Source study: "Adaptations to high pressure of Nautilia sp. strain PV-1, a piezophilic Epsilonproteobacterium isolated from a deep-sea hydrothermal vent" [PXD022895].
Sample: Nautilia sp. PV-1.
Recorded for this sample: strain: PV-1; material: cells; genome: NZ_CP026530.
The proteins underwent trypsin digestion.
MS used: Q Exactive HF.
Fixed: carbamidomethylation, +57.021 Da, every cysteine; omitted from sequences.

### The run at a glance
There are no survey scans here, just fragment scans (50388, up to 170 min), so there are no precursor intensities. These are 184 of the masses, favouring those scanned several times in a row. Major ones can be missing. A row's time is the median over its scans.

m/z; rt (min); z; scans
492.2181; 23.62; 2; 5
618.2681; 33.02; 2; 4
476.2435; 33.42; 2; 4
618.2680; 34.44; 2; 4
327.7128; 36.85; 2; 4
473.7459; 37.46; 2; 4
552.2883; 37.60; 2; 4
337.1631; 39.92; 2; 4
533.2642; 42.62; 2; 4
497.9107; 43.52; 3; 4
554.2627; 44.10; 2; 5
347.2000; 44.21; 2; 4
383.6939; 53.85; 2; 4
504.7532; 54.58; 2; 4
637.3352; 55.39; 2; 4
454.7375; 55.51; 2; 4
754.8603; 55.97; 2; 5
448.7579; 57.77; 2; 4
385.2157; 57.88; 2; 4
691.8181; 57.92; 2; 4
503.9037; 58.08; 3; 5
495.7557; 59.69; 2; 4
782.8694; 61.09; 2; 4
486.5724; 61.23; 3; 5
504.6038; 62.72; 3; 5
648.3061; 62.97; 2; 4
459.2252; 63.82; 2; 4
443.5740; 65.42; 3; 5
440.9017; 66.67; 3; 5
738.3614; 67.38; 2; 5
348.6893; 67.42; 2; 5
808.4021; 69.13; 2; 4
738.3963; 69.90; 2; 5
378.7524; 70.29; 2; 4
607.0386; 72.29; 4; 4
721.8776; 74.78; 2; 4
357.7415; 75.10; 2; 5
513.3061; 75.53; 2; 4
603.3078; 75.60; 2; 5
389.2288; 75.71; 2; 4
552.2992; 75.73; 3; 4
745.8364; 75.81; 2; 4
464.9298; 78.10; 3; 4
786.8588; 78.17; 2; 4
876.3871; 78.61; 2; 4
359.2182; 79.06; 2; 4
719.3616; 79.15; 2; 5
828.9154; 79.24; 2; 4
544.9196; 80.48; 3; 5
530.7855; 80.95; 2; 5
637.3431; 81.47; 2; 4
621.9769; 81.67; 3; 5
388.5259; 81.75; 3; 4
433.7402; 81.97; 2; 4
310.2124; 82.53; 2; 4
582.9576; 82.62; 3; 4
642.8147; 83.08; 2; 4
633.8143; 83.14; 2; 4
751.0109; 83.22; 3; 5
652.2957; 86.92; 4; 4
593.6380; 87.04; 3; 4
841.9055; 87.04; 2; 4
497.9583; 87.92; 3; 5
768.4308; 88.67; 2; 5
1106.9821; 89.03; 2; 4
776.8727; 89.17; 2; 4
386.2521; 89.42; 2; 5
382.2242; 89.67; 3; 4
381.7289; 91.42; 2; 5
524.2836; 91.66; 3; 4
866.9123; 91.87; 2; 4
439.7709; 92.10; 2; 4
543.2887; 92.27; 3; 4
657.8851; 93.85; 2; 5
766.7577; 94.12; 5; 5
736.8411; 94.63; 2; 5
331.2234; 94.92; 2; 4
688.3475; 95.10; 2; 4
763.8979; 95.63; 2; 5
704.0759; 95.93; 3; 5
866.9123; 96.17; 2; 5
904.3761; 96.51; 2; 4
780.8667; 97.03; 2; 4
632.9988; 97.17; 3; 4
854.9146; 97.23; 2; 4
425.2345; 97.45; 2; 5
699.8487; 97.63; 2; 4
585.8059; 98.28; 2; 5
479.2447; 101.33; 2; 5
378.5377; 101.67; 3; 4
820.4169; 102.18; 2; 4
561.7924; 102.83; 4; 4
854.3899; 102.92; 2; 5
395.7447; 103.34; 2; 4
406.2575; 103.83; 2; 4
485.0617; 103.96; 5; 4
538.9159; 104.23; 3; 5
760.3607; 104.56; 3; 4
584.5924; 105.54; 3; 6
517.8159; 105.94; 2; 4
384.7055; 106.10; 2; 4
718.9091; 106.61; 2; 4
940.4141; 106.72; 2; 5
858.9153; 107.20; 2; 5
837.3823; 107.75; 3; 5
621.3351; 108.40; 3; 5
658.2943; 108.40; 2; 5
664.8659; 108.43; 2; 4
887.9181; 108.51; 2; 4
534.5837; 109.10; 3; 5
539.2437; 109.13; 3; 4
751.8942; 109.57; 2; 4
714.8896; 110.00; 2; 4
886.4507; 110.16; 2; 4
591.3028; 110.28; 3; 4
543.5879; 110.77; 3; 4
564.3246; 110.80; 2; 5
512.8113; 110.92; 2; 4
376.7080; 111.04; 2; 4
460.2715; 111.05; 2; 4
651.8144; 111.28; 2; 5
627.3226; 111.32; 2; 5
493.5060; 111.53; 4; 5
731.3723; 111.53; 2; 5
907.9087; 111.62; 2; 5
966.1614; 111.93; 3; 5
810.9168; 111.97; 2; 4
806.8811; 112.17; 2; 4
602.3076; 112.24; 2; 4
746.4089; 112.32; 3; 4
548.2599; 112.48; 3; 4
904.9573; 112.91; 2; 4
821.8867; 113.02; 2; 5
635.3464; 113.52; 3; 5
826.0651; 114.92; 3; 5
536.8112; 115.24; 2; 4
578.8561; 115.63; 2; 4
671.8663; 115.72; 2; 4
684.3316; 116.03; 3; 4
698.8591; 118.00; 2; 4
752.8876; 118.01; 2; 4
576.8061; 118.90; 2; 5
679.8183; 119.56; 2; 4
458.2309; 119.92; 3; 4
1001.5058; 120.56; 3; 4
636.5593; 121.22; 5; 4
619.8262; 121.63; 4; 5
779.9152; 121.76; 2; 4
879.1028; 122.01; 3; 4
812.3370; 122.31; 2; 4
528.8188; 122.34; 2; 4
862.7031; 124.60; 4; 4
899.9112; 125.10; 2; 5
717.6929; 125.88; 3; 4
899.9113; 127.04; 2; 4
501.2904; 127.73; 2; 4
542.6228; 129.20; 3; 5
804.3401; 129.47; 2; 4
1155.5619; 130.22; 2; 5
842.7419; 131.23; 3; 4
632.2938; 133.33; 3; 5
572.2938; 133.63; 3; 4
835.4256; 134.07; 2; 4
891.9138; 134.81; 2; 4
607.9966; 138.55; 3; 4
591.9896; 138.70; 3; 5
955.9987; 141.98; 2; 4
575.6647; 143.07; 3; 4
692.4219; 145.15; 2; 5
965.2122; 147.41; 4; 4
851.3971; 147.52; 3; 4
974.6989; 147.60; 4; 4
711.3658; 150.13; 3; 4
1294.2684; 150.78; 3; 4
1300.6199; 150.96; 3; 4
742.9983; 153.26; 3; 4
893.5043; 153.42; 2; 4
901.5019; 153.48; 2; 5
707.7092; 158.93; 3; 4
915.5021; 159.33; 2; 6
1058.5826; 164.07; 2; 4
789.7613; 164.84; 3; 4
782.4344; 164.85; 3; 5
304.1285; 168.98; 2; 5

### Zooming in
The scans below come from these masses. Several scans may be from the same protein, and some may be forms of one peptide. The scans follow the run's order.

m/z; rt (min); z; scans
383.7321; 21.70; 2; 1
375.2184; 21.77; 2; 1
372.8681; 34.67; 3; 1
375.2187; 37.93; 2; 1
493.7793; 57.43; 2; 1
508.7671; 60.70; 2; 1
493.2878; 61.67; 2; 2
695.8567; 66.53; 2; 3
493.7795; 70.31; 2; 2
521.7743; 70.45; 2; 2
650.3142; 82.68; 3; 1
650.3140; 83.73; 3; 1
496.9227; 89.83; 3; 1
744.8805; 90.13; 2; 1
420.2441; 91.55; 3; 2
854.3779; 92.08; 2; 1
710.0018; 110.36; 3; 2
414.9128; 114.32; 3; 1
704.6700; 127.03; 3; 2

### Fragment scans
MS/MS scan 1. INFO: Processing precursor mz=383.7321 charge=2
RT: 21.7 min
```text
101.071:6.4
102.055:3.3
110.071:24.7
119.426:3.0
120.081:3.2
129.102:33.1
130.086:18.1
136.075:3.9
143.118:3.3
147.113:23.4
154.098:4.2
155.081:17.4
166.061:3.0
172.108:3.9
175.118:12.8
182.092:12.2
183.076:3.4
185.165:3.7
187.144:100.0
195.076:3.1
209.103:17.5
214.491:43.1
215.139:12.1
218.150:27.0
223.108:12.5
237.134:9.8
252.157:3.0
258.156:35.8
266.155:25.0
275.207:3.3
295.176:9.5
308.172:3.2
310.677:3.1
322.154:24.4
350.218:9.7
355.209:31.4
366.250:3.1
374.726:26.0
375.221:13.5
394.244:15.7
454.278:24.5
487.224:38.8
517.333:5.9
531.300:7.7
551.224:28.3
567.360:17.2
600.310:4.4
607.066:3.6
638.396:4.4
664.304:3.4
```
Likeliest peptide: QAIVHAK (high)
Protein: Delta-aminolevulinic acid dehydratase (hemB, B9L8M2, Nautilia profundicola)
What each peak is:
| m/z | ion |
|---|---|
| 147.113 | y1 +K |
| 218.150 | y2 +A |
| 355.209 | y3 +H |
| 454.278 | y4 +V |
| 567.360 | y5 +I |
| 638.396 | y6 +A |
| 310.677 | b6++ |
| 129.102 | y1-H2O |
| 130.086 | y1-NH3 |
| 182.092 | b2-H2O |
| 183.076 | b2-NH3 |
| 295.176 | b3-H2O |
| 394.244 | b4-H2O |
| 531.300 | b5-H2O |
| 266.155 | b5-H2O++ |
| 101.071 | a1 |
| 172.108 | a2 |
| 374.726 | precursor-H2O++ |
| 375.221 | precursor-NH3++ |
| 308.172 | internal VHA |
| 350.218 | internal IVH |
| 110.071 | imm. H |

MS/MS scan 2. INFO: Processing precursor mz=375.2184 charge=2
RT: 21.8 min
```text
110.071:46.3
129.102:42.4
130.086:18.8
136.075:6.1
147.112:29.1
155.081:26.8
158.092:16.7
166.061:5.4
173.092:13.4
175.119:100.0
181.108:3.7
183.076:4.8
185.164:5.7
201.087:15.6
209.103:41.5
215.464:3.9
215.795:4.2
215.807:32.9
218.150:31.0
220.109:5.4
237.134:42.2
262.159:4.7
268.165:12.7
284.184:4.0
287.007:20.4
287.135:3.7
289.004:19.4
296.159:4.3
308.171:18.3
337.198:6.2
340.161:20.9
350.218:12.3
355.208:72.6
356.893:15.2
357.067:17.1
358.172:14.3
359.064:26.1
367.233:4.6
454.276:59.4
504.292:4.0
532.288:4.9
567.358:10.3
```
Compared with scan 1, this peptide measures about 17.03 Da lighter. Recurring here: scan 1's y1, y2, y3, y4 and y5.
Likeliest peptide: (pyro)-QAIVHAK (high)
Protein: Delta-aminolevulinic acid dehydratase (hemB, B9L8M2, Nautilia profundicola)
What each peak is:
| m/z | ion |
|---|---|
| 147.112 | y1 +K |
| 218.150 | y2 +A |
| 355.208 | y3 +H |
| 454.276 | y4 +V |
| 567.358 | y5 +I |
| 284.184 | y5++ |
| 183.076 | b2 +(pyro)-QA |
| 296.159 | b3 +I |
| 532.288 | b5 +VH |
| 129.102 | y1-H2O |
| 130.086 | y1-NH3 |
| 337.198 | y3-H2O |
| 155.081 | a2 |
| 268.165 | a3 |
| 504.292 | a5 |
| 308.171 | internal VHA |
| 350.218 | internal IVH |
| 110.071 | imm. H |

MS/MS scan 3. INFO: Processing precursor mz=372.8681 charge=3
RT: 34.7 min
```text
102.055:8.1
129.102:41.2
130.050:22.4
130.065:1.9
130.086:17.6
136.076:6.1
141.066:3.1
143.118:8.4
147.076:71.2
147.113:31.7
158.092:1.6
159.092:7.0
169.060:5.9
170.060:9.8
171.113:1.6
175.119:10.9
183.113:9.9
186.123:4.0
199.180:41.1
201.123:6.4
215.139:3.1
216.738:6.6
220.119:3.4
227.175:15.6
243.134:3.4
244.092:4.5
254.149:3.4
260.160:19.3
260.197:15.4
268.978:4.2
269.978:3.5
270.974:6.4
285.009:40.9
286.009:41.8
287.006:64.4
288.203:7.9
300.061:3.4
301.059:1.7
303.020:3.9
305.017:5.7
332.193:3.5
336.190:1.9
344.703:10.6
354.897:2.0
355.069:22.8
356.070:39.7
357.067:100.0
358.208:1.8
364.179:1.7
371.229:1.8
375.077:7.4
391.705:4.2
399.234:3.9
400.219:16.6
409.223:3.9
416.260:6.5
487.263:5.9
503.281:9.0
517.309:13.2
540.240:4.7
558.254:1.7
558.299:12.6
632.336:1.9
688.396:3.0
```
Likeliest peptide: EGLEGKNEIK (fairly high)
Protein: Delta-aminolevulinic acid dehydratase (hemB, B9L8M2, Nautilia profundicola)
What each peak is:
| m/z | ion |
|---|---|
| 147.113 | y1 +K |
| 260.197 | y2 +I |
| 503.281 | y4 +NE |
| 688.396 | y6 +GK |
| 344.703 | y6++ |
| 409.223 | y7++ +E |
| 129.102 | y1-H2O |
| 130.086 | y1-NH3 |
| 371.229 | y3-H2O |
| 336.190 | y6-NH3++ |
| 400.219 | y7-H2O++ |
| 169.060 | b2-H2O |
| 102.055 | a1 |

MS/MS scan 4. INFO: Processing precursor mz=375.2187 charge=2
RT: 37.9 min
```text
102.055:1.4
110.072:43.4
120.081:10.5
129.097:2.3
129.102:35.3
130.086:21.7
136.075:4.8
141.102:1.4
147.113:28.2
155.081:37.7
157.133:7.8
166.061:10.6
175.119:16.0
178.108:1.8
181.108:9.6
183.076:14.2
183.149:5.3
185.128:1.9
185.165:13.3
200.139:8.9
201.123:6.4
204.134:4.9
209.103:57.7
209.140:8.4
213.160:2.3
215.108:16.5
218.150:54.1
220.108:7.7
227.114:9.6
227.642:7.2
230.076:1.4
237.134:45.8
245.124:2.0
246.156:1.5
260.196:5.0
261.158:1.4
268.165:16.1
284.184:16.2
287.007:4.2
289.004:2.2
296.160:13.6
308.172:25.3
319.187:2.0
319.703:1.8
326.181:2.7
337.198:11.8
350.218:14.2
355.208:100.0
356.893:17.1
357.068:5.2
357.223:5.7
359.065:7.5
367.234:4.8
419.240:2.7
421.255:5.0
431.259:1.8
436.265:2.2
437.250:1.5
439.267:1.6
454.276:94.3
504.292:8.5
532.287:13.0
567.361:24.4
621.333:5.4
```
Same precursor as scan 2, but 16 min later. Shared peaks include that scan's b3, b5, y1, y2, y3, y4, y5 and y5++.
Likeliest peptide: (pyro)-QAIVHAK (high)
Protein: Delta-aminolevulinic acid dehydratase (hemB, B9L8M2, Nautilia profundicola)
What each peak is:
| m/z | ion |
|---|---|
| 147.113 | y1 +K |
| 218.150 | y2 +A |
| 355.208 | y3 +H |
| 454.276 | y4 +V |
| 227.642 | y4++ |
| 567.361 | y5 +I |
| 284.184 | y5++ |
| 319.703 | y6++ +A |
| 183.076 | b2 +(pyro)-QA |
| 296.160 | b3 +I |
| 532.287 | b5 +VH |
| 129.102 | y1-H2O |
| 130.086 | y1-NH3 |
| 200.139 | y2-H2O |
| 201.123 | y2-NH3 |
| 337.198 | y3-H2O |
| 436.265 | y4-H2O |
| 437.250 | y4-NH3 |
| 155.081 | a2 |
| 268.165 | a3 |
| 504.292 | a5 |
| 157.133 | internal AI-CO |
| 181.108 | internal HA-CO |
| 185.128 | internal AI |
| 185.165 | internal IV-CO |
| 209.103 | internal HA |
| 209.140 | internal VH-CO |
| 213.160 | internal IV |
| 237.134 | internal VH |
| 308.172 | internal VHA |
| 350.218 | internal IVH |
| 421.255 | internal AIVH |
| 110.072 | imm. H |

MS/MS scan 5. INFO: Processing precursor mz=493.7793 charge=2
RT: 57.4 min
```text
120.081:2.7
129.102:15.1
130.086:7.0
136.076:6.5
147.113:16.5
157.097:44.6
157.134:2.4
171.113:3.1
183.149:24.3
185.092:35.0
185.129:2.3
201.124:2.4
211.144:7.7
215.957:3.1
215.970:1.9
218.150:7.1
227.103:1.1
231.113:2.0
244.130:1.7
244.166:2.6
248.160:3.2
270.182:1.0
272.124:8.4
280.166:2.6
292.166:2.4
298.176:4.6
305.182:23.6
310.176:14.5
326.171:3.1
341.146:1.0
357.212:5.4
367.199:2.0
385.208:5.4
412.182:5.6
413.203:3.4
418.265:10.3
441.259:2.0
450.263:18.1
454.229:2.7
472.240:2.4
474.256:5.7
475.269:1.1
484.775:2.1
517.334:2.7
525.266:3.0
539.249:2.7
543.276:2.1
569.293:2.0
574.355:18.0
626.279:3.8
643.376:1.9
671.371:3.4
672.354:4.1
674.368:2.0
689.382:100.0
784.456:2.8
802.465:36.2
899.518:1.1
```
Likeliest peptide: SPIN(deam)GVISAK (high)
Protein: Efflux transporter, RND family, MFP subunit (NAMH_0381, B9L846, Nautilia profundicola)
What each peak is:
| m/z | ion |
|---|---|
| 147.113 | y1 +K |
| 218.150 | y2 +A |
| 305.182 | y3 +S |
| 418.265 | y4 +I |
| 517.334 | y5 +V |
| 574.355 | y6 +G |
| 689.382 | y7 +N(deam) |
| 802.465 | y8 +I |
| 899.518 | y9 +P |
| 450.263 | y9++ |
| 185.092 | b2 +SP |
| 298.176 | b3 +I |
| 413.203 | b4 +N(deam) |
| 569.293 | b6 +GV |
| 129.102 | y1-H2O |
| 130.086 | y1-NH3 |
| 201.124 | y2-NH3 |
| 671.371 | y7-H2O |
| 672.354 | y7-NH3 |
| 784.456 | y8-H2O |
| 441.259 | y9-H2O++ |
| 280.166 | b3-H2O |
| 157.097 | a2 |
| 270.182 | a3 |
| 385.208 | a4 |
| 484.775 | precursor-H2O++ |
| 183.149 | internal PI-CO |
| 211.144 | internal PI |
| 272.124 | internal N(deam)GV |
| 326.171 | internal PIN(deam) |
| 357.212 | internal GVIS |

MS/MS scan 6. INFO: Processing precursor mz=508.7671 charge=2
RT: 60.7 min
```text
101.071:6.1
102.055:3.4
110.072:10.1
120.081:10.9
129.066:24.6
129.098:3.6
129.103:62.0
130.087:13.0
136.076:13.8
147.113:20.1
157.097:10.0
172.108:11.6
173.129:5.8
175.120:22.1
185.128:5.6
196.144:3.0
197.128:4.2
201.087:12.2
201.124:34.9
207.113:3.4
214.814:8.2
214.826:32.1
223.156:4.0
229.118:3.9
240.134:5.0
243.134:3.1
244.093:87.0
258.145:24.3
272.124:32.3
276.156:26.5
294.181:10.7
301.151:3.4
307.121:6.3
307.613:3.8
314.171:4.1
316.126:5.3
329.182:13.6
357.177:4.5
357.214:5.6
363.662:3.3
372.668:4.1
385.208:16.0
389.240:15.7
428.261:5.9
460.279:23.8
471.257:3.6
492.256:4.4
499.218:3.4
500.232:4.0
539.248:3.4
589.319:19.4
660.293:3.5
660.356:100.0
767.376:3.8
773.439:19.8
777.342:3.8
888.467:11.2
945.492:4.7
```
Likeliest peptide: AGDIAEAIEK (high)
Protein: ATP synthase epsilon chain (atpC, B9L7Y8, Nautilia profundicola)
What each peak is:
| m/z | ion |
|---|---|
| 147.113 | y1 +K |
| 276.156 | y2 +E |
| 389.240 | y3 +I |
| 460.279 | y4 +A |
| 589.319 | y5 +E |
| 660.356 | y6 +A |
| 773.439 | y7 +I |
| 888.467 | y8 +D |
| 945.492 | y9 +G |
| 129.066 | b2 +AG |
| 244.093 | b3 +D |
| 357.177 | b4 +I |
| 129.103 | y1-H2O |
| 130.087 | y1-NH3 |
| 258.145 | y2-H2O |
| 539.248 | b6-H2O |
| 101.071 | a2 |
| 329.182 | a4 |
| 185.128 | internal IA |
| 201.087 | internal AE |
| 201.124 | internal DI-CO |
| 229.118 | internal DI |
| 243.134 | internal IE |
| 272.124 | internal AEA |
| 314.171 | internal IAE |
| 385.208 | internal IAEA |
| 102.055 | imm. E |

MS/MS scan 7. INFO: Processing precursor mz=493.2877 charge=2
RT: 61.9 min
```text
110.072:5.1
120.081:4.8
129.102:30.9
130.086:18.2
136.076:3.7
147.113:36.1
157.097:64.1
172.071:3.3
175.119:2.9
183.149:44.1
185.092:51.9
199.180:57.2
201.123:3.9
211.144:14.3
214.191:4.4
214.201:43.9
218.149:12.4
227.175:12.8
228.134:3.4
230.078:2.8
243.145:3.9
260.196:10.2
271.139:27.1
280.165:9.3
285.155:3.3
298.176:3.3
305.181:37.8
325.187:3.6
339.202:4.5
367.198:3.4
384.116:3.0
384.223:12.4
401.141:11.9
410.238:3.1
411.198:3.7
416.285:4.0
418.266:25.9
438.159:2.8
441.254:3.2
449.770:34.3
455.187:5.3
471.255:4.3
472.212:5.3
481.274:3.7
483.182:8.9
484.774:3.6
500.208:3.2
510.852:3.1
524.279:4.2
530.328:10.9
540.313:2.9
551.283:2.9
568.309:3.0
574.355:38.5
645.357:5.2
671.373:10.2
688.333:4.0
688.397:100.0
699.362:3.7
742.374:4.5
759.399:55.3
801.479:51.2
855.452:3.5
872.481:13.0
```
Against scan 5, this peptide measures about 0.98 Da lighter. The peaks in common include that scan's b2, b3, y1, y2, y3, y4 and y6. Shifted by that mass, divided by the ion's charge: scan 5's b6 to 568.309, y7 to 688.397, y8 to 801.479, y9++ to 449.770.
Likeliest peptide: SPINGVISAK (high)
Protein: Efflux transporter, RND family, MFP subunit (NAMH_0381, B9L846, Nautilia profundicola)
What each peak is:
| m/z | ion |
|---|---|
| 147.113 | y1 +K |
| 218.149 | y2 +A |
| 305.181 | y3 +S |
| 418.266 | y4 +I |
| 574.355 | y6 +GV |
| 688.397 | y7 +N |
| 801.479 | y8 +I |
| 449.770 | y9++ +P |
| 185.092 | b2 +SP |
| 298.176 | b3 +I |
| 568.309 | b6 +NGV |
| 129.102 | y1-H2O |
| 130.086 | y1-NH3 |
| 201.123 | y2-NH3 |
| 671.373 | y7-NH3 |
| 441.254 | y9-NH3++ |
| 280.165 | b3-H2O |
| 551.283 | b6-NH3 |
| 157.097 | a2 |
| 540.313 | a6 |
| 484.774 | precursor-NH3++ |
| 172.071 | internal NG |
| 183.149 | internal PI-CO |
| 211.144 | internal PI |
| 228.134 | internal IN |
| 271.139 | internal NGV |
| 285.155 | internal ING |
| 325.187 | internal PIN |
| 384.223 | internal INGV |
| 481.274 | internal PINGV |

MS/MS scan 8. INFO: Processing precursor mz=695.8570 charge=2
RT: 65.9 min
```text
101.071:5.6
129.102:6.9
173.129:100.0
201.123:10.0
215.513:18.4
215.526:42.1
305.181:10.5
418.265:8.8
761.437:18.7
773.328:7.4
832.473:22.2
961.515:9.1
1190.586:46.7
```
Likeliest peptide: TVDNEATLEISAK (high)
Protein: Delta-aminolevulinic acid dehydratase (hemB, B9L8M2, Nautilia profundicola)
What each peak is:
| m/z | ion |
|---|---|
| 305.181 | y3 +SAK |
| 418.265 | y4 +I |
| 761.437 | y7 +TLE |
| 832.473 | y8 +A |
| 961.515 | y9 +E |
| 1190.586 | y11 +DN |
| 201.123 | b2 +TV |
| 129.102 | y1-H2O |
| 173.129 | a2 |

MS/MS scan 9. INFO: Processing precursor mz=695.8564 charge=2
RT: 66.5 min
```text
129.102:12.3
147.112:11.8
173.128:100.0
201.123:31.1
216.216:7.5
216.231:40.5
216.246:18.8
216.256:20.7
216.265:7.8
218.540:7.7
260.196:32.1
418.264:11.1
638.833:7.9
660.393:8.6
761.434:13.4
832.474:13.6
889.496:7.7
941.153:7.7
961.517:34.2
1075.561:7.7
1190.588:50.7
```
Same precursor as scan 8. Shared peaks include that scan's b2, y4, y7, y8, y9 and y11.
Likeliest peptide: TVDNEATLEISAK (high)
Protein: Delta-aminolevulinic acid dehydratase (hemB, B9L8M2, Nautilia profundicola)
What each peak is:
| m/z | ion |
|---|---|
| 147.112 | y1 +K |
| 418.264 | y4 +ISA |
| 660.393 | y6 +LE |
| 761.434 | y7 +T |
| 832.474 | y8 +A |
| 961.517 | y9 +E |
| 1075.561 | y10 +N |
| 1190.588 | y11 +D |
| 201.123 | b2 +TV |
| 129.102 | y1-H2O |
| 173.128 | a2 |

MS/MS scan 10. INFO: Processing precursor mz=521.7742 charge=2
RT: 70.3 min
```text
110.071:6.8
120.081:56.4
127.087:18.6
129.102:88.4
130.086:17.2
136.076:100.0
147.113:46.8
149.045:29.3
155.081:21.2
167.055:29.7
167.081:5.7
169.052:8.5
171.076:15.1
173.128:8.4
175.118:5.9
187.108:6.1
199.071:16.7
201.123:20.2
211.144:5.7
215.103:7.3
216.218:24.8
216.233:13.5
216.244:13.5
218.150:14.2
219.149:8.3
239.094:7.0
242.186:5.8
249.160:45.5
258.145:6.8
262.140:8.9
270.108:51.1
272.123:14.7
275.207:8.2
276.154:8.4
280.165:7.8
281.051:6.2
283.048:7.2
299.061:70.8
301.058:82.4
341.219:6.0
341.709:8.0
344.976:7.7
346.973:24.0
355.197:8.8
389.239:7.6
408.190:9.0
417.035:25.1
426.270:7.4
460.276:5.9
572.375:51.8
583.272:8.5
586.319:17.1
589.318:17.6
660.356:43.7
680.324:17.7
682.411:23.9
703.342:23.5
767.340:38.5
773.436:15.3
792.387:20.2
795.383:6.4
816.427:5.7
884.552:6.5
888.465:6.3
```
Compared with scan 6, this peptide measures about 26.01 Da heavier. Recurring here: that scan's y1, y2, y3, y4, y5, y6, y7 and y8. Moved by the same mass: that scan's b2 to 155.081, b3 to 270.108.
Likeliest peptide: (+26)-AGDIAEAIEK (fairly high)
Protein: ATP synthase epsilon chain (atpC, B9L7Y8, Nautilia profundicola)
What each peak is:
| m/z | ion |
|---|---|
| 147.113 | y1 +K |
| 276.154 | y2 +E |
| 389.239 | y3 +I |
| 460.276 | y4 +A |
| 589.318 | y5 +E |
| 660.356 | y6 +A |
| 773.436 | y7 +I |
| 888.465 | y8 +D |
| 155.081 | b2 +(+26)-AG |
| 270.108 | b3 +D |
| 583.272 | b6 +IAE |
| 129.102 | y1-H2O |
| 130.086 | y1-NH3 |
| 258.145 | y2-H2O |
| 127.087 | a2 |
| 272.123 | internal AEA |

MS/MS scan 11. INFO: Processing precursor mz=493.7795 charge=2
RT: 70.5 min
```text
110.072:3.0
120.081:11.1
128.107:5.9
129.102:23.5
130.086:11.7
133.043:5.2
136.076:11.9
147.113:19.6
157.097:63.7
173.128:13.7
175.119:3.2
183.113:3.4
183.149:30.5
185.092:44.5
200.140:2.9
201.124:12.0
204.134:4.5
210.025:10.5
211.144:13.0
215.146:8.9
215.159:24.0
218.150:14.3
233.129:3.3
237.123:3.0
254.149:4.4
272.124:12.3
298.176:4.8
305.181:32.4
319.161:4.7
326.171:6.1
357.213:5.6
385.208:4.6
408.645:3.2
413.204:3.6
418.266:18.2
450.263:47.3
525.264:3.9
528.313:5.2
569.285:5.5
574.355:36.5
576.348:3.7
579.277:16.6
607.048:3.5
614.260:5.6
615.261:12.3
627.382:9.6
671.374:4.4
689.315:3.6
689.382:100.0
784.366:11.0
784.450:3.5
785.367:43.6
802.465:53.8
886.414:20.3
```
The same precursor as scan 5, but 13 min later. Recurring here: that scan's y1, y2, y3, y4, y6, y7, y8 and y9++.
Likeliest peptide: SPIN(deam)GVISAK (high)
Protein: Efflux transporter, RND family, MFP subunit (NAMH_0381, B9L846, Nautilia profundicola)
What each peak is:
| m/z | ion |
|---|---|
| 147.113 | y1 +K |
| 218.150 | y2 +A |
| 305.181 | y3 +S |
| 418.266 | y4 +I |
| 574.355 | y6 +GV |
| 689.382 | y7 +N(deam) |
| 802.465 | y8 +I |
| 450.263 | y9++ +P |
| 185.092 | b2 +SP |
| 298.176 | b3 +I |
| 413.204 | b4 +N(deam) |
| 129.102 | y1-H2O |
| 130.086 | y1-NH3 |
| 200.140 | y2-H2O |
| 201.124 | y2-NH3 |
| 671.374 | y7-H2O |
| 784.450 | y8-H2O |
| 157.097 | a2 |
| 385.208 | a4 |
| 183.149 | internal PI-CO |
| 211.144 | internal PI |
| 272.124 | internal N(deam)GV |
| 326.171 | internal PIN(deam) |
| 357.213 | internal GVIS |

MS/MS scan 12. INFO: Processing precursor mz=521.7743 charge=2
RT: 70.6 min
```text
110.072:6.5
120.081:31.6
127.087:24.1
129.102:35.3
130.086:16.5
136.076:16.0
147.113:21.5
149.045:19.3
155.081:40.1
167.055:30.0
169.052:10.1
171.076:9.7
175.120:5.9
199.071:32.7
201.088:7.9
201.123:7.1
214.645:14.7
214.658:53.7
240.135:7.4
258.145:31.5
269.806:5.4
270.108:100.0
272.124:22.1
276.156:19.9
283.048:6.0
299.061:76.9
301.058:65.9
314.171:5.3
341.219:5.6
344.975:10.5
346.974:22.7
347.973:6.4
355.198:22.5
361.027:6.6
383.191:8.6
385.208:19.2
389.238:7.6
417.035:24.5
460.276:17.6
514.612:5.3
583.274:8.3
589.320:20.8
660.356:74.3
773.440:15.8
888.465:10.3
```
Same precursor as scan 10 and at about the same time. Recurring here: scan 10's y1, y2, y3, y4, y5, y6, y7 and y8.
Likeliest peptide: (+26)-AGDIAEAIEK (fairly high)
Protein: ATP synthase epsilon chain (atpC, B9L7Y8, Nautilia profundicola)
What each peak is:
| m/z | ion |
|---|---|
| 147.113 | y1 +K |
| 276.156 | y2 +E |
| 389.238 | y3 +I |
| 460.276 | y4 +A |
| 589.320 | y5 +E |
| 660.356 | y6 +A |
| 773.440 | y7 +I |
| 888.465 | y8 +D |
| 155.081 | b2 +(+26)-AG |
| 270.108 | b3 +D |
| 383.191 | b4 +I |
| 583.274 | b6 +AE |
| 129.102 | y1-H2O |
| 130.086 | y1-NH3 |
| 258.145 | y2-H2O |
| 127.087 | a2 |
| 355.198 | a4 |
| 201.088 | internal AE |
| 272.124 | internal AEA |
| 314.171 | internal IAE |
| 385.208 | internal IAEA |

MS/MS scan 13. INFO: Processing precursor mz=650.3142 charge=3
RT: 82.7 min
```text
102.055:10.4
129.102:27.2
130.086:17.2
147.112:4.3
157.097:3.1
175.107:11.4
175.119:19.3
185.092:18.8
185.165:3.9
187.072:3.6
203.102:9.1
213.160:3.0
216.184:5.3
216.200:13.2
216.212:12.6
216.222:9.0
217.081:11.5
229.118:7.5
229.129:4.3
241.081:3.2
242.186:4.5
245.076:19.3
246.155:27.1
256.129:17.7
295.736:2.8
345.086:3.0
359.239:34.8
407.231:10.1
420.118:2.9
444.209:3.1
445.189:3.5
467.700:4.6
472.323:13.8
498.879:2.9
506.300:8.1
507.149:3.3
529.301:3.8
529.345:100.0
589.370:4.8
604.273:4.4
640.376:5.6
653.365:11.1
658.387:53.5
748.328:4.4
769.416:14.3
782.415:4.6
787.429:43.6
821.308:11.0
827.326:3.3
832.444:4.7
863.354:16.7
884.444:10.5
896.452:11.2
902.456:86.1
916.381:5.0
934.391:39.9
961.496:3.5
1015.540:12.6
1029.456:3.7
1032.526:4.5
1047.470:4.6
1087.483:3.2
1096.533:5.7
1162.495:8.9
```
Likeliest peptide: LKDSCGSDALDEEGLIAR (high)
Protein: Delta-aminolevulinic acid dehydratase (hemB, B9L8M2, Nautilia profundicola)
What each peak is:
| m/z | ion |
|---|---|
| 175.119 | y1 +R |
| 246.155 | y2 +A |
| 359.239 | y3 +I |
| 472.323 | y4 +L |
| 529.345 | y5 +G |
| 658.387 | y6 +E |
| 787.429 | y7 +E |
| 902.456 | y8 +D |
| 1015.540 | y9 +L |
| 242.186 | b2 +LK |
| 604.273 | b5 +DSC |
| 748.328 | b7 +GS |
| 863.354 | b8 +D |
| 934.391 | b9 +A |
| 467.700 | b9++ |
| 1047.470 | b10 +L |
| 1162.495 | b11 +D |
| 229.129 | y2-NH3 |
| 640.376 | y6-H2O |
| 769.416 | y7-H2O |
| 884.444 | y8-H2O |
| 916.381 | b9-H2O |
| 1029.456 | b10-H2O |
| 187.072 | internal DA |
| 217.081 | internal DE-CO |
| 229.118 | internal LD |
| 245.076 | internal DE |
| 420.118 | internal DSCG |
| 102.055 | imm. E |
Probable co-eluting peptide: TTAENEFVM(ox)LK, 2+, precursor 649.82. Ions: y1 147.112, b2 203.102, y3 407.231, y4 506.300, y5 653.365, y6 782.415, y7 896.452, y9 1096.533

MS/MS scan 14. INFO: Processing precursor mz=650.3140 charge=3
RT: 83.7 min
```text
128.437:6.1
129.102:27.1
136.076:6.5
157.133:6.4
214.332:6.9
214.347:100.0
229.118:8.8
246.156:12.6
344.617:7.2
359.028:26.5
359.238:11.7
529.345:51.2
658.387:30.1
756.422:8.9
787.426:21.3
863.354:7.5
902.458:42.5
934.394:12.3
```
The same precursor as scan 13. Recurring here: scan 13's b8, b9, y2, y3, y5, y6, y7 and y8.
Likeliest peptide: LKDSCGSDALDEEGLIAR (fairly high)
Protein: Delta-aminolevulinic acid dehydratase (hemB, B9L8M2, Nautilia profundicola)
What each peak is:
| m/z | ion |
|---|---|
| 246.156 | y2 +AR |
| 359.238 | y3 +I |
| 529.345 | y5 +GL |
| 658.387 | y6 +E |
| 787.426 | y7 +E |
| 902.458 | y8 +D |
| 863.354 | b8 |
| 934.394 | b9 +A |
| 229.118 | internal LD |

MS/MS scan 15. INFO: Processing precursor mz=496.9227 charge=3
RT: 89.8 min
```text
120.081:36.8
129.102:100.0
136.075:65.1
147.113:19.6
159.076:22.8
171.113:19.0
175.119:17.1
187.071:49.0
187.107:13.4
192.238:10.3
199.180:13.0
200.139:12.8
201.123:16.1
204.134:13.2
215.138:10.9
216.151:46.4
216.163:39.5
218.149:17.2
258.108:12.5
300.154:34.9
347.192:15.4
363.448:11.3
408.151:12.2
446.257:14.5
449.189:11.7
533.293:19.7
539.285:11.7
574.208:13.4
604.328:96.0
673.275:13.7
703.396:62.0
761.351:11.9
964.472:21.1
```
Likeliest peptide: DAANSDVLVASVEAK (high)
Protein: ATP synthase epsilon chain (atpC, B9L7Y8, Nautilia profundicola)
What each peak is:
| m/z | ion |
|---|---|
| 147.113 | y1 +K |
| 218.149 | y2 +A |
| 347.192 | y3 +E |
| 446.257 | y4 +V |
| 533.293 | y5 +S |
| 604.328 | y6 +A |
| 703.396 | y7 +V |
| 187.071 | b2 +DA |
| 258.108 | b3 +A |
| 574.208 | b6 +NSD |
| 673.275 | b7 +V |
| 129.102 | y1-H2O |
| 200.139 | y2-H2O |
| 201.123 | y2-NH3 |
| 159.076 | a2 |
| 171.113 | internal VA |
| 187.107 | internal SV |
| 300.154 | internal VEA |

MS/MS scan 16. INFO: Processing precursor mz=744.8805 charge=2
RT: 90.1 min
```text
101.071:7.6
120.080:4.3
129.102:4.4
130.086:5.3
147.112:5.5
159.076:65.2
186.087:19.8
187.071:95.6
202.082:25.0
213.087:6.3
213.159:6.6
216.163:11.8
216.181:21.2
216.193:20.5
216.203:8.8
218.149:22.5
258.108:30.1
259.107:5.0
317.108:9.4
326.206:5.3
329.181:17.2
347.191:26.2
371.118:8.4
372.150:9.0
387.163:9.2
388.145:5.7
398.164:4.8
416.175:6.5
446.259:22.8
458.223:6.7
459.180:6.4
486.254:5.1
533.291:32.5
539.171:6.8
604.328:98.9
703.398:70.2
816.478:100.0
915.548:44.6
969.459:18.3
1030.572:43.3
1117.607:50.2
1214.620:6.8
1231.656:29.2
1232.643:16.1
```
Same neutral mass as scan 15, in a different charge state and at about the same time. The peaks in common include scan 15's b3, y1, y2, y3, y4, y5, y6 and y7.
Likeliest peptide: DAANSDVLVASVEAK (high)
Protein: ATP synthase epsilon chain (atpC, B9L7Y8, Nautilia profundicola)
What each peak is:
| m/z | ion |
|---|---|
| 147.112 | y1 +K |
| 218.149 | y2 +A |
| 347.191 | y3 +E |
| 446.259 | y4 +V |
| 533.291 | y5 +S |
| 604.328 | y6 +A |
| 703.398 | y7 +V |
| 816.478 | y8 +L |
| 915.548 | y9 +V |
| 1030.572 | y10 +D |
| 1117.607 | y11 +S |
| 1231.656 | y12 +N |
| 187.071 | b2 +DA |
| 258.108 | b3 +A |
| 372.150 | b4 +N |
| 459.180 | b5 +S |
| 129.102 | y1-H2O |
| 130.086 | y1-NH3 |
| 329.181 | y3-H2O |
| 1214.620 | y12-NH3 |
| 159.076 | a2 |
| 186.087 | internal AN |
| 202.082 | internal NS |
| 213.159 | internal VL |
| 317.108 | internal NSD |
| 388.145 | internal ANSD |
| 416.175 | internal NSDV |

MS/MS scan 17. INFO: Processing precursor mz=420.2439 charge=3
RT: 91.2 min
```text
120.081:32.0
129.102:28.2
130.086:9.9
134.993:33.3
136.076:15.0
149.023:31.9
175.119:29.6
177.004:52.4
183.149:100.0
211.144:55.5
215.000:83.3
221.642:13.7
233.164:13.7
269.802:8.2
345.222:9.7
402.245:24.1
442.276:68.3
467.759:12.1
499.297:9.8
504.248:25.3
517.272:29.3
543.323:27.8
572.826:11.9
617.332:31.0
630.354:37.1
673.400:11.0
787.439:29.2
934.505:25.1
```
Likeliest peptide: M(ox)KLDIVTPLGR (high)
Protein: ATP synthase epsilon chain (atpC, B9L7Y8, Nautilia profundicola)
What each peak is:
| m/z | ion |
|---|---|
| 175.119 | y1 +R |
| 345.222 | y3 +LG |
| 442.276 | y4 +P |
| 221.642 | y4++ |
| 543.323 | y5 +T |
| 504.248 | b4 |
| 617.332 | b5 +I |

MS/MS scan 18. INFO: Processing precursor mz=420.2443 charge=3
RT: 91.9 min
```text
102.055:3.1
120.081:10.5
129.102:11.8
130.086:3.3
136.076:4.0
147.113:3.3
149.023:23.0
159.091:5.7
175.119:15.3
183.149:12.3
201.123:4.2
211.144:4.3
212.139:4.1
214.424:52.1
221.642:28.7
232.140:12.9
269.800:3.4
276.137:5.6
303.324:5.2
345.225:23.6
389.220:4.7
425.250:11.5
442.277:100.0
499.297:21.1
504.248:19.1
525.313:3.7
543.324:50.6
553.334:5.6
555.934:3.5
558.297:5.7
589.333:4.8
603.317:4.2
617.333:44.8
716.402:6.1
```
The same precursor as scan 17. Recurring here: scan 17's b4, b5, y1, y3, y4, y4++ and y5.
Likeliest peptide: M(ox)KLDIVTPLGR (high)
Protein: ATP synthase epsilon chain (atpC, B9L7Y8, Nautilia profundicola)
What each peak is:
| m/z | ion |
|---|---|
| 175.119 | y1 +R |
| 232.140 | y2 +G |
| 345.225 | y3 +L |
| 442.277 | y4 +P |
| 221.642 | y4++ |
| 543.324 | y5 +T |
| 276.137 | b2 +M(ox)K |
| 389.220 | b3 +L |
| 504.248 | b4 +D |
| 617.333 | b5 +I |
| 716.402 | b6 +V |
| 425.250 | y4-NH3 |
| 525.313 | y5-H2O |
| 212.139 | b2-CH4SO |
| 553.334 | b5-CH4SO |
| 589.333 | a5 |
| 183.149 | internal PL-CO |
| 201.123 | internal VT |
| 211.144 | internal PL |

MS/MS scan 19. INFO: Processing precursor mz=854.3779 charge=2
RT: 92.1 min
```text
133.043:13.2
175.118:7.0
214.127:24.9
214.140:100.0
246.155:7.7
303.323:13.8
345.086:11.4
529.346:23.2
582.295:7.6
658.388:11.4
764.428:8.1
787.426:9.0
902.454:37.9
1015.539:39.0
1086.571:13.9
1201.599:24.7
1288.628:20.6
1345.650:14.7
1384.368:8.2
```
Compared with scan 14, this peptide measures about 241.18 Da lighter. Shared peaks include that scan's y2, y5, y6, y7 and y8.
Likeliest peptide: DSCGSDALDEEGLIAR (high)
Protein: Delta-aminolevulinic acid dehydratase (hemB, B9L8M2, Nautilia profundicola)
What each peak is:
| m/z | ion |
|---|---|
| 175.118 | y1 +R |
| 246.155 | y2 +A |
| 529.346 | y5 +GLI |
| 658.388 | y6 +E |
| 787.426 | y7 +E |
| 902.454 | y8 +D |
| 1015.539 | y9 +L |
| 1086.571 | y10 +A |
| 1201.599 | y11 +D |
| 1288.628 | y12 +S |
| 1345.650 | y13 +G |
| 345.086 | b3-H2O |
| 133.043 | imm. C(cam) |

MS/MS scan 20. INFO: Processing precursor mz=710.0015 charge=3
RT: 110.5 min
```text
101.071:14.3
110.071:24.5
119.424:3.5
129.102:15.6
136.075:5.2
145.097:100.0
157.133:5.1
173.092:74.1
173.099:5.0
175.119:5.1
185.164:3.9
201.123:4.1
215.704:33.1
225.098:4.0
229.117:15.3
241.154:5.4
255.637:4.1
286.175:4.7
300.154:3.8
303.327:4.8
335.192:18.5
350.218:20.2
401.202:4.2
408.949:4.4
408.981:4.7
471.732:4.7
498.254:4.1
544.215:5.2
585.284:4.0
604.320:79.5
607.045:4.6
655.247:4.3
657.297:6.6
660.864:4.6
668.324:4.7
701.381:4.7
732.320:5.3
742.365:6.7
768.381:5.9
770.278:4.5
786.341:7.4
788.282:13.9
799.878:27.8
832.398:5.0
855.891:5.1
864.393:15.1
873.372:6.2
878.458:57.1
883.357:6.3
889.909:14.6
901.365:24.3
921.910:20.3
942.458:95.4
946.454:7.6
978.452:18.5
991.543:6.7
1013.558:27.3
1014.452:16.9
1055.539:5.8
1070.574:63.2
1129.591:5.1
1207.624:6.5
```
Likeliest peptide: TALDEDGFSHIPIM(ox)SYSTK (high)
Protein: Delta-aminolevulinic acid dehydratase (hemB, B9L8M2, Nautilia profundicola)
What each peak is:
| m/z | ion |
|---|---|
| 335.192 | y3 +STK |
| 498.254 | y4 +Y |
| 585.284 | y5 +S |
| 732.320 | y6 +M(ox) |
| 942.458 | y8 +PI |
| 471.732 | y8++ |
| 1055.539 | y9 +I |
| 742.365 | y13++ |
| 799.878 | y14++ +D |
| 864.393 | y15++ +E |
| 921.910 | y16++ +D |
| 978.452 | y17++ +L |
| 173.092 | b2 +TA |
| 286.175 | b3 +L |
| 401.202 | b4 +D |
| 129.102 | y1-H2O |
| 668.324 | y6-CH4SO |
| 878.458 | y8-CH4SO |
| 991.543 | y9-CH4SO |
| 832.398 | y15-CH4SO++ |
| 855.891 | y15-NH3++ |
| 889.909 | y16-CH4SO++ |
| 946.454 | y17-CH4SO++ |
| 145.097 | a2 |
| 201.123 | internal LD-CO |
| 225.098 | internal SH |
| 229.117 | internal LD |
| 300.154 | internal ALD |
| 110.071 | imm. H |
| 136.075 | imm. Y |

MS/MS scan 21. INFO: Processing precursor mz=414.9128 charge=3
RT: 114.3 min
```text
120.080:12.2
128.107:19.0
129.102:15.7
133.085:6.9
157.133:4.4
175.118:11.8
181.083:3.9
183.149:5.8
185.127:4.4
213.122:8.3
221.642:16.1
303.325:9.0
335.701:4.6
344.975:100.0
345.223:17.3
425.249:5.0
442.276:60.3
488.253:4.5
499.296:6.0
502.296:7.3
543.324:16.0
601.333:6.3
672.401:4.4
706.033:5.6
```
Relative to scan 17, the neutral mass is about 15.99 Da lighter. Recurring here: that scan's y1, y3, y4, y4++ and y5. Moved by the same mass: scan 17's b4 to 488.253, b5 to 601.333.
Likeliest peptide: MKLDIVTPLGR (high)
Protein: ATP synthase epsilon chain (atpC, B9L7Y8, Nautilia profundicola)
What each peak is:
| m/z | ion |
|---|---|
| 175.118 | y1 +R |
| 345.223 | y3 +LG |
| 442.276 | y4 +P |
| 221.642 | y4++ |
| 543.324 | y5 +T |
| 488.253 | b4 |
| 601.333 | b5 +I |
| 425.249 | y4-NH3 |

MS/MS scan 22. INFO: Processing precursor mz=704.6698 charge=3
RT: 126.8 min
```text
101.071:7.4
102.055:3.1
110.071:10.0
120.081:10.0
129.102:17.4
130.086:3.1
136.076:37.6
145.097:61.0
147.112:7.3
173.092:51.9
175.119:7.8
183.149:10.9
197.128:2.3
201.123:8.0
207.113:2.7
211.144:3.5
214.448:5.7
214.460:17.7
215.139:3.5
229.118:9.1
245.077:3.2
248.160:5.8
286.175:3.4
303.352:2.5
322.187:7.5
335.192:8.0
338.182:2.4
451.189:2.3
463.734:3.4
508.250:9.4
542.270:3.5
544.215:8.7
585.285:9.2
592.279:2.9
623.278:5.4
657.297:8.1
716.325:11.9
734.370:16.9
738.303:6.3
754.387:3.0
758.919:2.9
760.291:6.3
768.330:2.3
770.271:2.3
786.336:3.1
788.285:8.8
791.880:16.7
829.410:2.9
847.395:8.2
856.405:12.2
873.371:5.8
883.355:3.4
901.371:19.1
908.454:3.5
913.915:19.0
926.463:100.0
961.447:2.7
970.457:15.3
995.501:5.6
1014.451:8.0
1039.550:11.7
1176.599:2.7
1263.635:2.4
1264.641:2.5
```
Relative to scan 20, this peptide measures about 16.00 Da lighter. The peaks in common include that scan's b2, b3, y3 and y5. Shifted by that mass, divided by the ion's charge: scan 20's y6 to 716.325, y8 to 926.463, y8++ to 463.734, y9 to 1039.550, y13++ to 734.370.
Likeliest peptide: TALDEDGFSHIPIMSYSTK (high)
Protein: Delta-aminolevulinic acid dehydratase (hemB, B9L8M2, Nautilia profundicola)
What each peak is:
| m/z | ion |
|---|---|
| 147.112 | y1 +K |
| 248.160 | y2 +T |
| 335.192 | y3 +S |
| 585.285 | y5 +SY |
| 716.325 | y6 +M |
| 829.410 | y7 +I |
| 926.463 | y8 +P |
| 463.734 | y8++ |
| 1039.550 | y9 +I |
| 1176.599 | y10 +H |
| 1263.635 | y11 +S |
| 734.370 | y13++ +GF |
| 791.880 | y14++ +D |
| 856.405 | y15++ +E |
| 913.915 | y16++ +D |
| 970.457 | y17++ +L |
| 173.092 | b2 +TA |
| 286.175 | b3 +L |
| 129.102 | y1-H2O |
| 130.086 | y1-NH3 |
| 908.454 | y8-H2O |
| 847.395 | y15-H2O++ |
| 961.447 | y17-H2O++ |
| 145.097 | a2 |
| 183.149 | internal IP-CO |
| 201.123 | internal LD-CO |
| 211.144 | internal IP |
| 229.118 | internal LD |
| 245.077 | internal DE |
| 338.182 | internal SHI |
| 592.279 | internal PIMSY |
| 102.055 | imm. E |
| 110.071 | imm. H |
| 120.081 | imm. F |
| 136.076 | imm. Y |
| 1264.641 | y11 isotope |

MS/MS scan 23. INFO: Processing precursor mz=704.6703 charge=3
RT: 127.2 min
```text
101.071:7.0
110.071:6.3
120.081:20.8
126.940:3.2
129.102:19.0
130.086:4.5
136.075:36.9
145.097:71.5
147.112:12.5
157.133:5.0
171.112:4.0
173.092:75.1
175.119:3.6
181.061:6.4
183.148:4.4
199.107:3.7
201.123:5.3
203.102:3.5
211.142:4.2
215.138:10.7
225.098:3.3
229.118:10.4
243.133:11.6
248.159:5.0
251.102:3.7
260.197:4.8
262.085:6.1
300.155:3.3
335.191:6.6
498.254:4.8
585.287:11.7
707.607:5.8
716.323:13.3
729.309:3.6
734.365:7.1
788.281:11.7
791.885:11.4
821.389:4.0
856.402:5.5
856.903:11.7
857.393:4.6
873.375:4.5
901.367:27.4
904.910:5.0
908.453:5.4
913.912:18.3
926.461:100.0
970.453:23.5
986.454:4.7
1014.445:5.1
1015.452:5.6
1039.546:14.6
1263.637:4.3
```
The same precursor as scan 22 and at about the same time. Recurring here: scan 22's y8, y9, y11, y13++, y14++, y15++, y16++ and y17++.
Likeliest peptide: TALDEDGFSHIPIMSYSTK (high)
Protein: Delta-aminolevulinic acid dehydratase (hemB, B9L8M2, Nautilia profundicola)
What each peak is:
| m/z | ion |
|---|---|
| 147.112 | y1 +K |
| 248.159 | y2 +T |
| 335.191 | y3 +S |
| 498.254 | y4 +Y |
| 585.287 | y5 +S |
| 716.323 | y6 +M |
| 926.461 | y8 +PI |
| 1039.546 | y9 +I |
| 1263.637 | y11 +SH |
| 734.365 | y13++ +GF |
| 791.885 | y14++ +D |
| 856.402 | y15++ +E |
| 913.912 | y16++ +D |
| 970.453 | y17++ +L |
| 173.092 | b2 +TA |
| 129.102 | y1-H2O |
| 130.086 | y1-NH3 |
| 908.453 | y8-H2O |
| 904.910 | y16-H2O++ |
| 145.097 | a2 |
| 183.148 | internal IP-CO |
| 201.123 | internal LD-CO |
| 211.142 | internal IP |
| 225.098 | internal SH |
| 229.118 | internal LD |
| 251.102 | internal SY |
| 300.155 | internal ALD |
| 110.071 | imm. H |
| 120.081 | imm. F |
| 136.075 | imm. Y |

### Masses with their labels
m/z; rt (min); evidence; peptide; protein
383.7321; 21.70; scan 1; QAIVHAK; hemB
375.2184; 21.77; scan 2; (pyro)-QAIVHAK; hemB
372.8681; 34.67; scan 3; EGLEGKNEIK; hemB
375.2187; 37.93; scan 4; (pyro)-QAIVHAK; hemB
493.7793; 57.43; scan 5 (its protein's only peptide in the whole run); SPIN(deam)GVISAK; Efflux transporter, RND family, MFP subunit (B9L846) (rests on one peptide)
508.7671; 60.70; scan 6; AGDIAEAIEK; atpC
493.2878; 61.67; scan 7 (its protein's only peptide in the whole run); SPINGVISAK; Efflux transporter, RND family, MFP subunit (B9L846) (rests on one peptide)
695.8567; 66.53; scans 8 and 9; TVDNEATLEISAK; hemB
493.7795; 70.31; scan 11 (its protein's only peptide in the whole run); SPIN(deam)GVISAK; Efflux transporter, RND family, MFP subunit (B9L846) (rests on one peptide)
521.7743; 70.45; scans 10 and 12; (+26)-AGDIAEAIEK; atpC
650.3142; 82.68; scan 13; LKDSCGSDALDEEGLIAR; hemB
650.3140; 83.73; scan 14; LKDSCGSDALDEEGLIAR; hemB
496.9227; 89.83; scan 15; DAANSDVLVASVEAK; atpC
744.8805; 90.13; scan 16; DAANSDVLVASVEAK; atpC
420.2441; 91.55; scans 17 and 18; M(ox)KLDIVTPLGR; atpC
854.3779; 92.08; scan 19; DSCGSDALDEEGLIAR; hemB
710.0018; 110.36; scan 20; TALDEDGFSHIPIM(ox)SYSTK; hemB
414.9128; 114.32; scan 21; MKLDIVTPLGR; atpC
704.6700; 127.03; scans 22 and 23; TALDEDGFSHIPIMSYSTK; hemB

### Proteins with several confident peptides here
- Scans 1, 2, 3, 4, 8, 9, 13, 14, 19, 20, 22 and 23: 6 peptides of Delta-aminolevulinic acid dehydratase (hemB, B9L8M2, Nautilia profundicola). These scans cover residues 34-43, 79-96, 135-154 and 175-193 of its 326 residues.
- Scans 6, 10, 12, 15, 16, 17, 18 and 21: 3 peptides of ATP synthase epsilon chain (atpC, B9L7Y8, Nautilia profundicola). These scans cover residues 1-11, 88-97 and 104-118 of its 126 residues.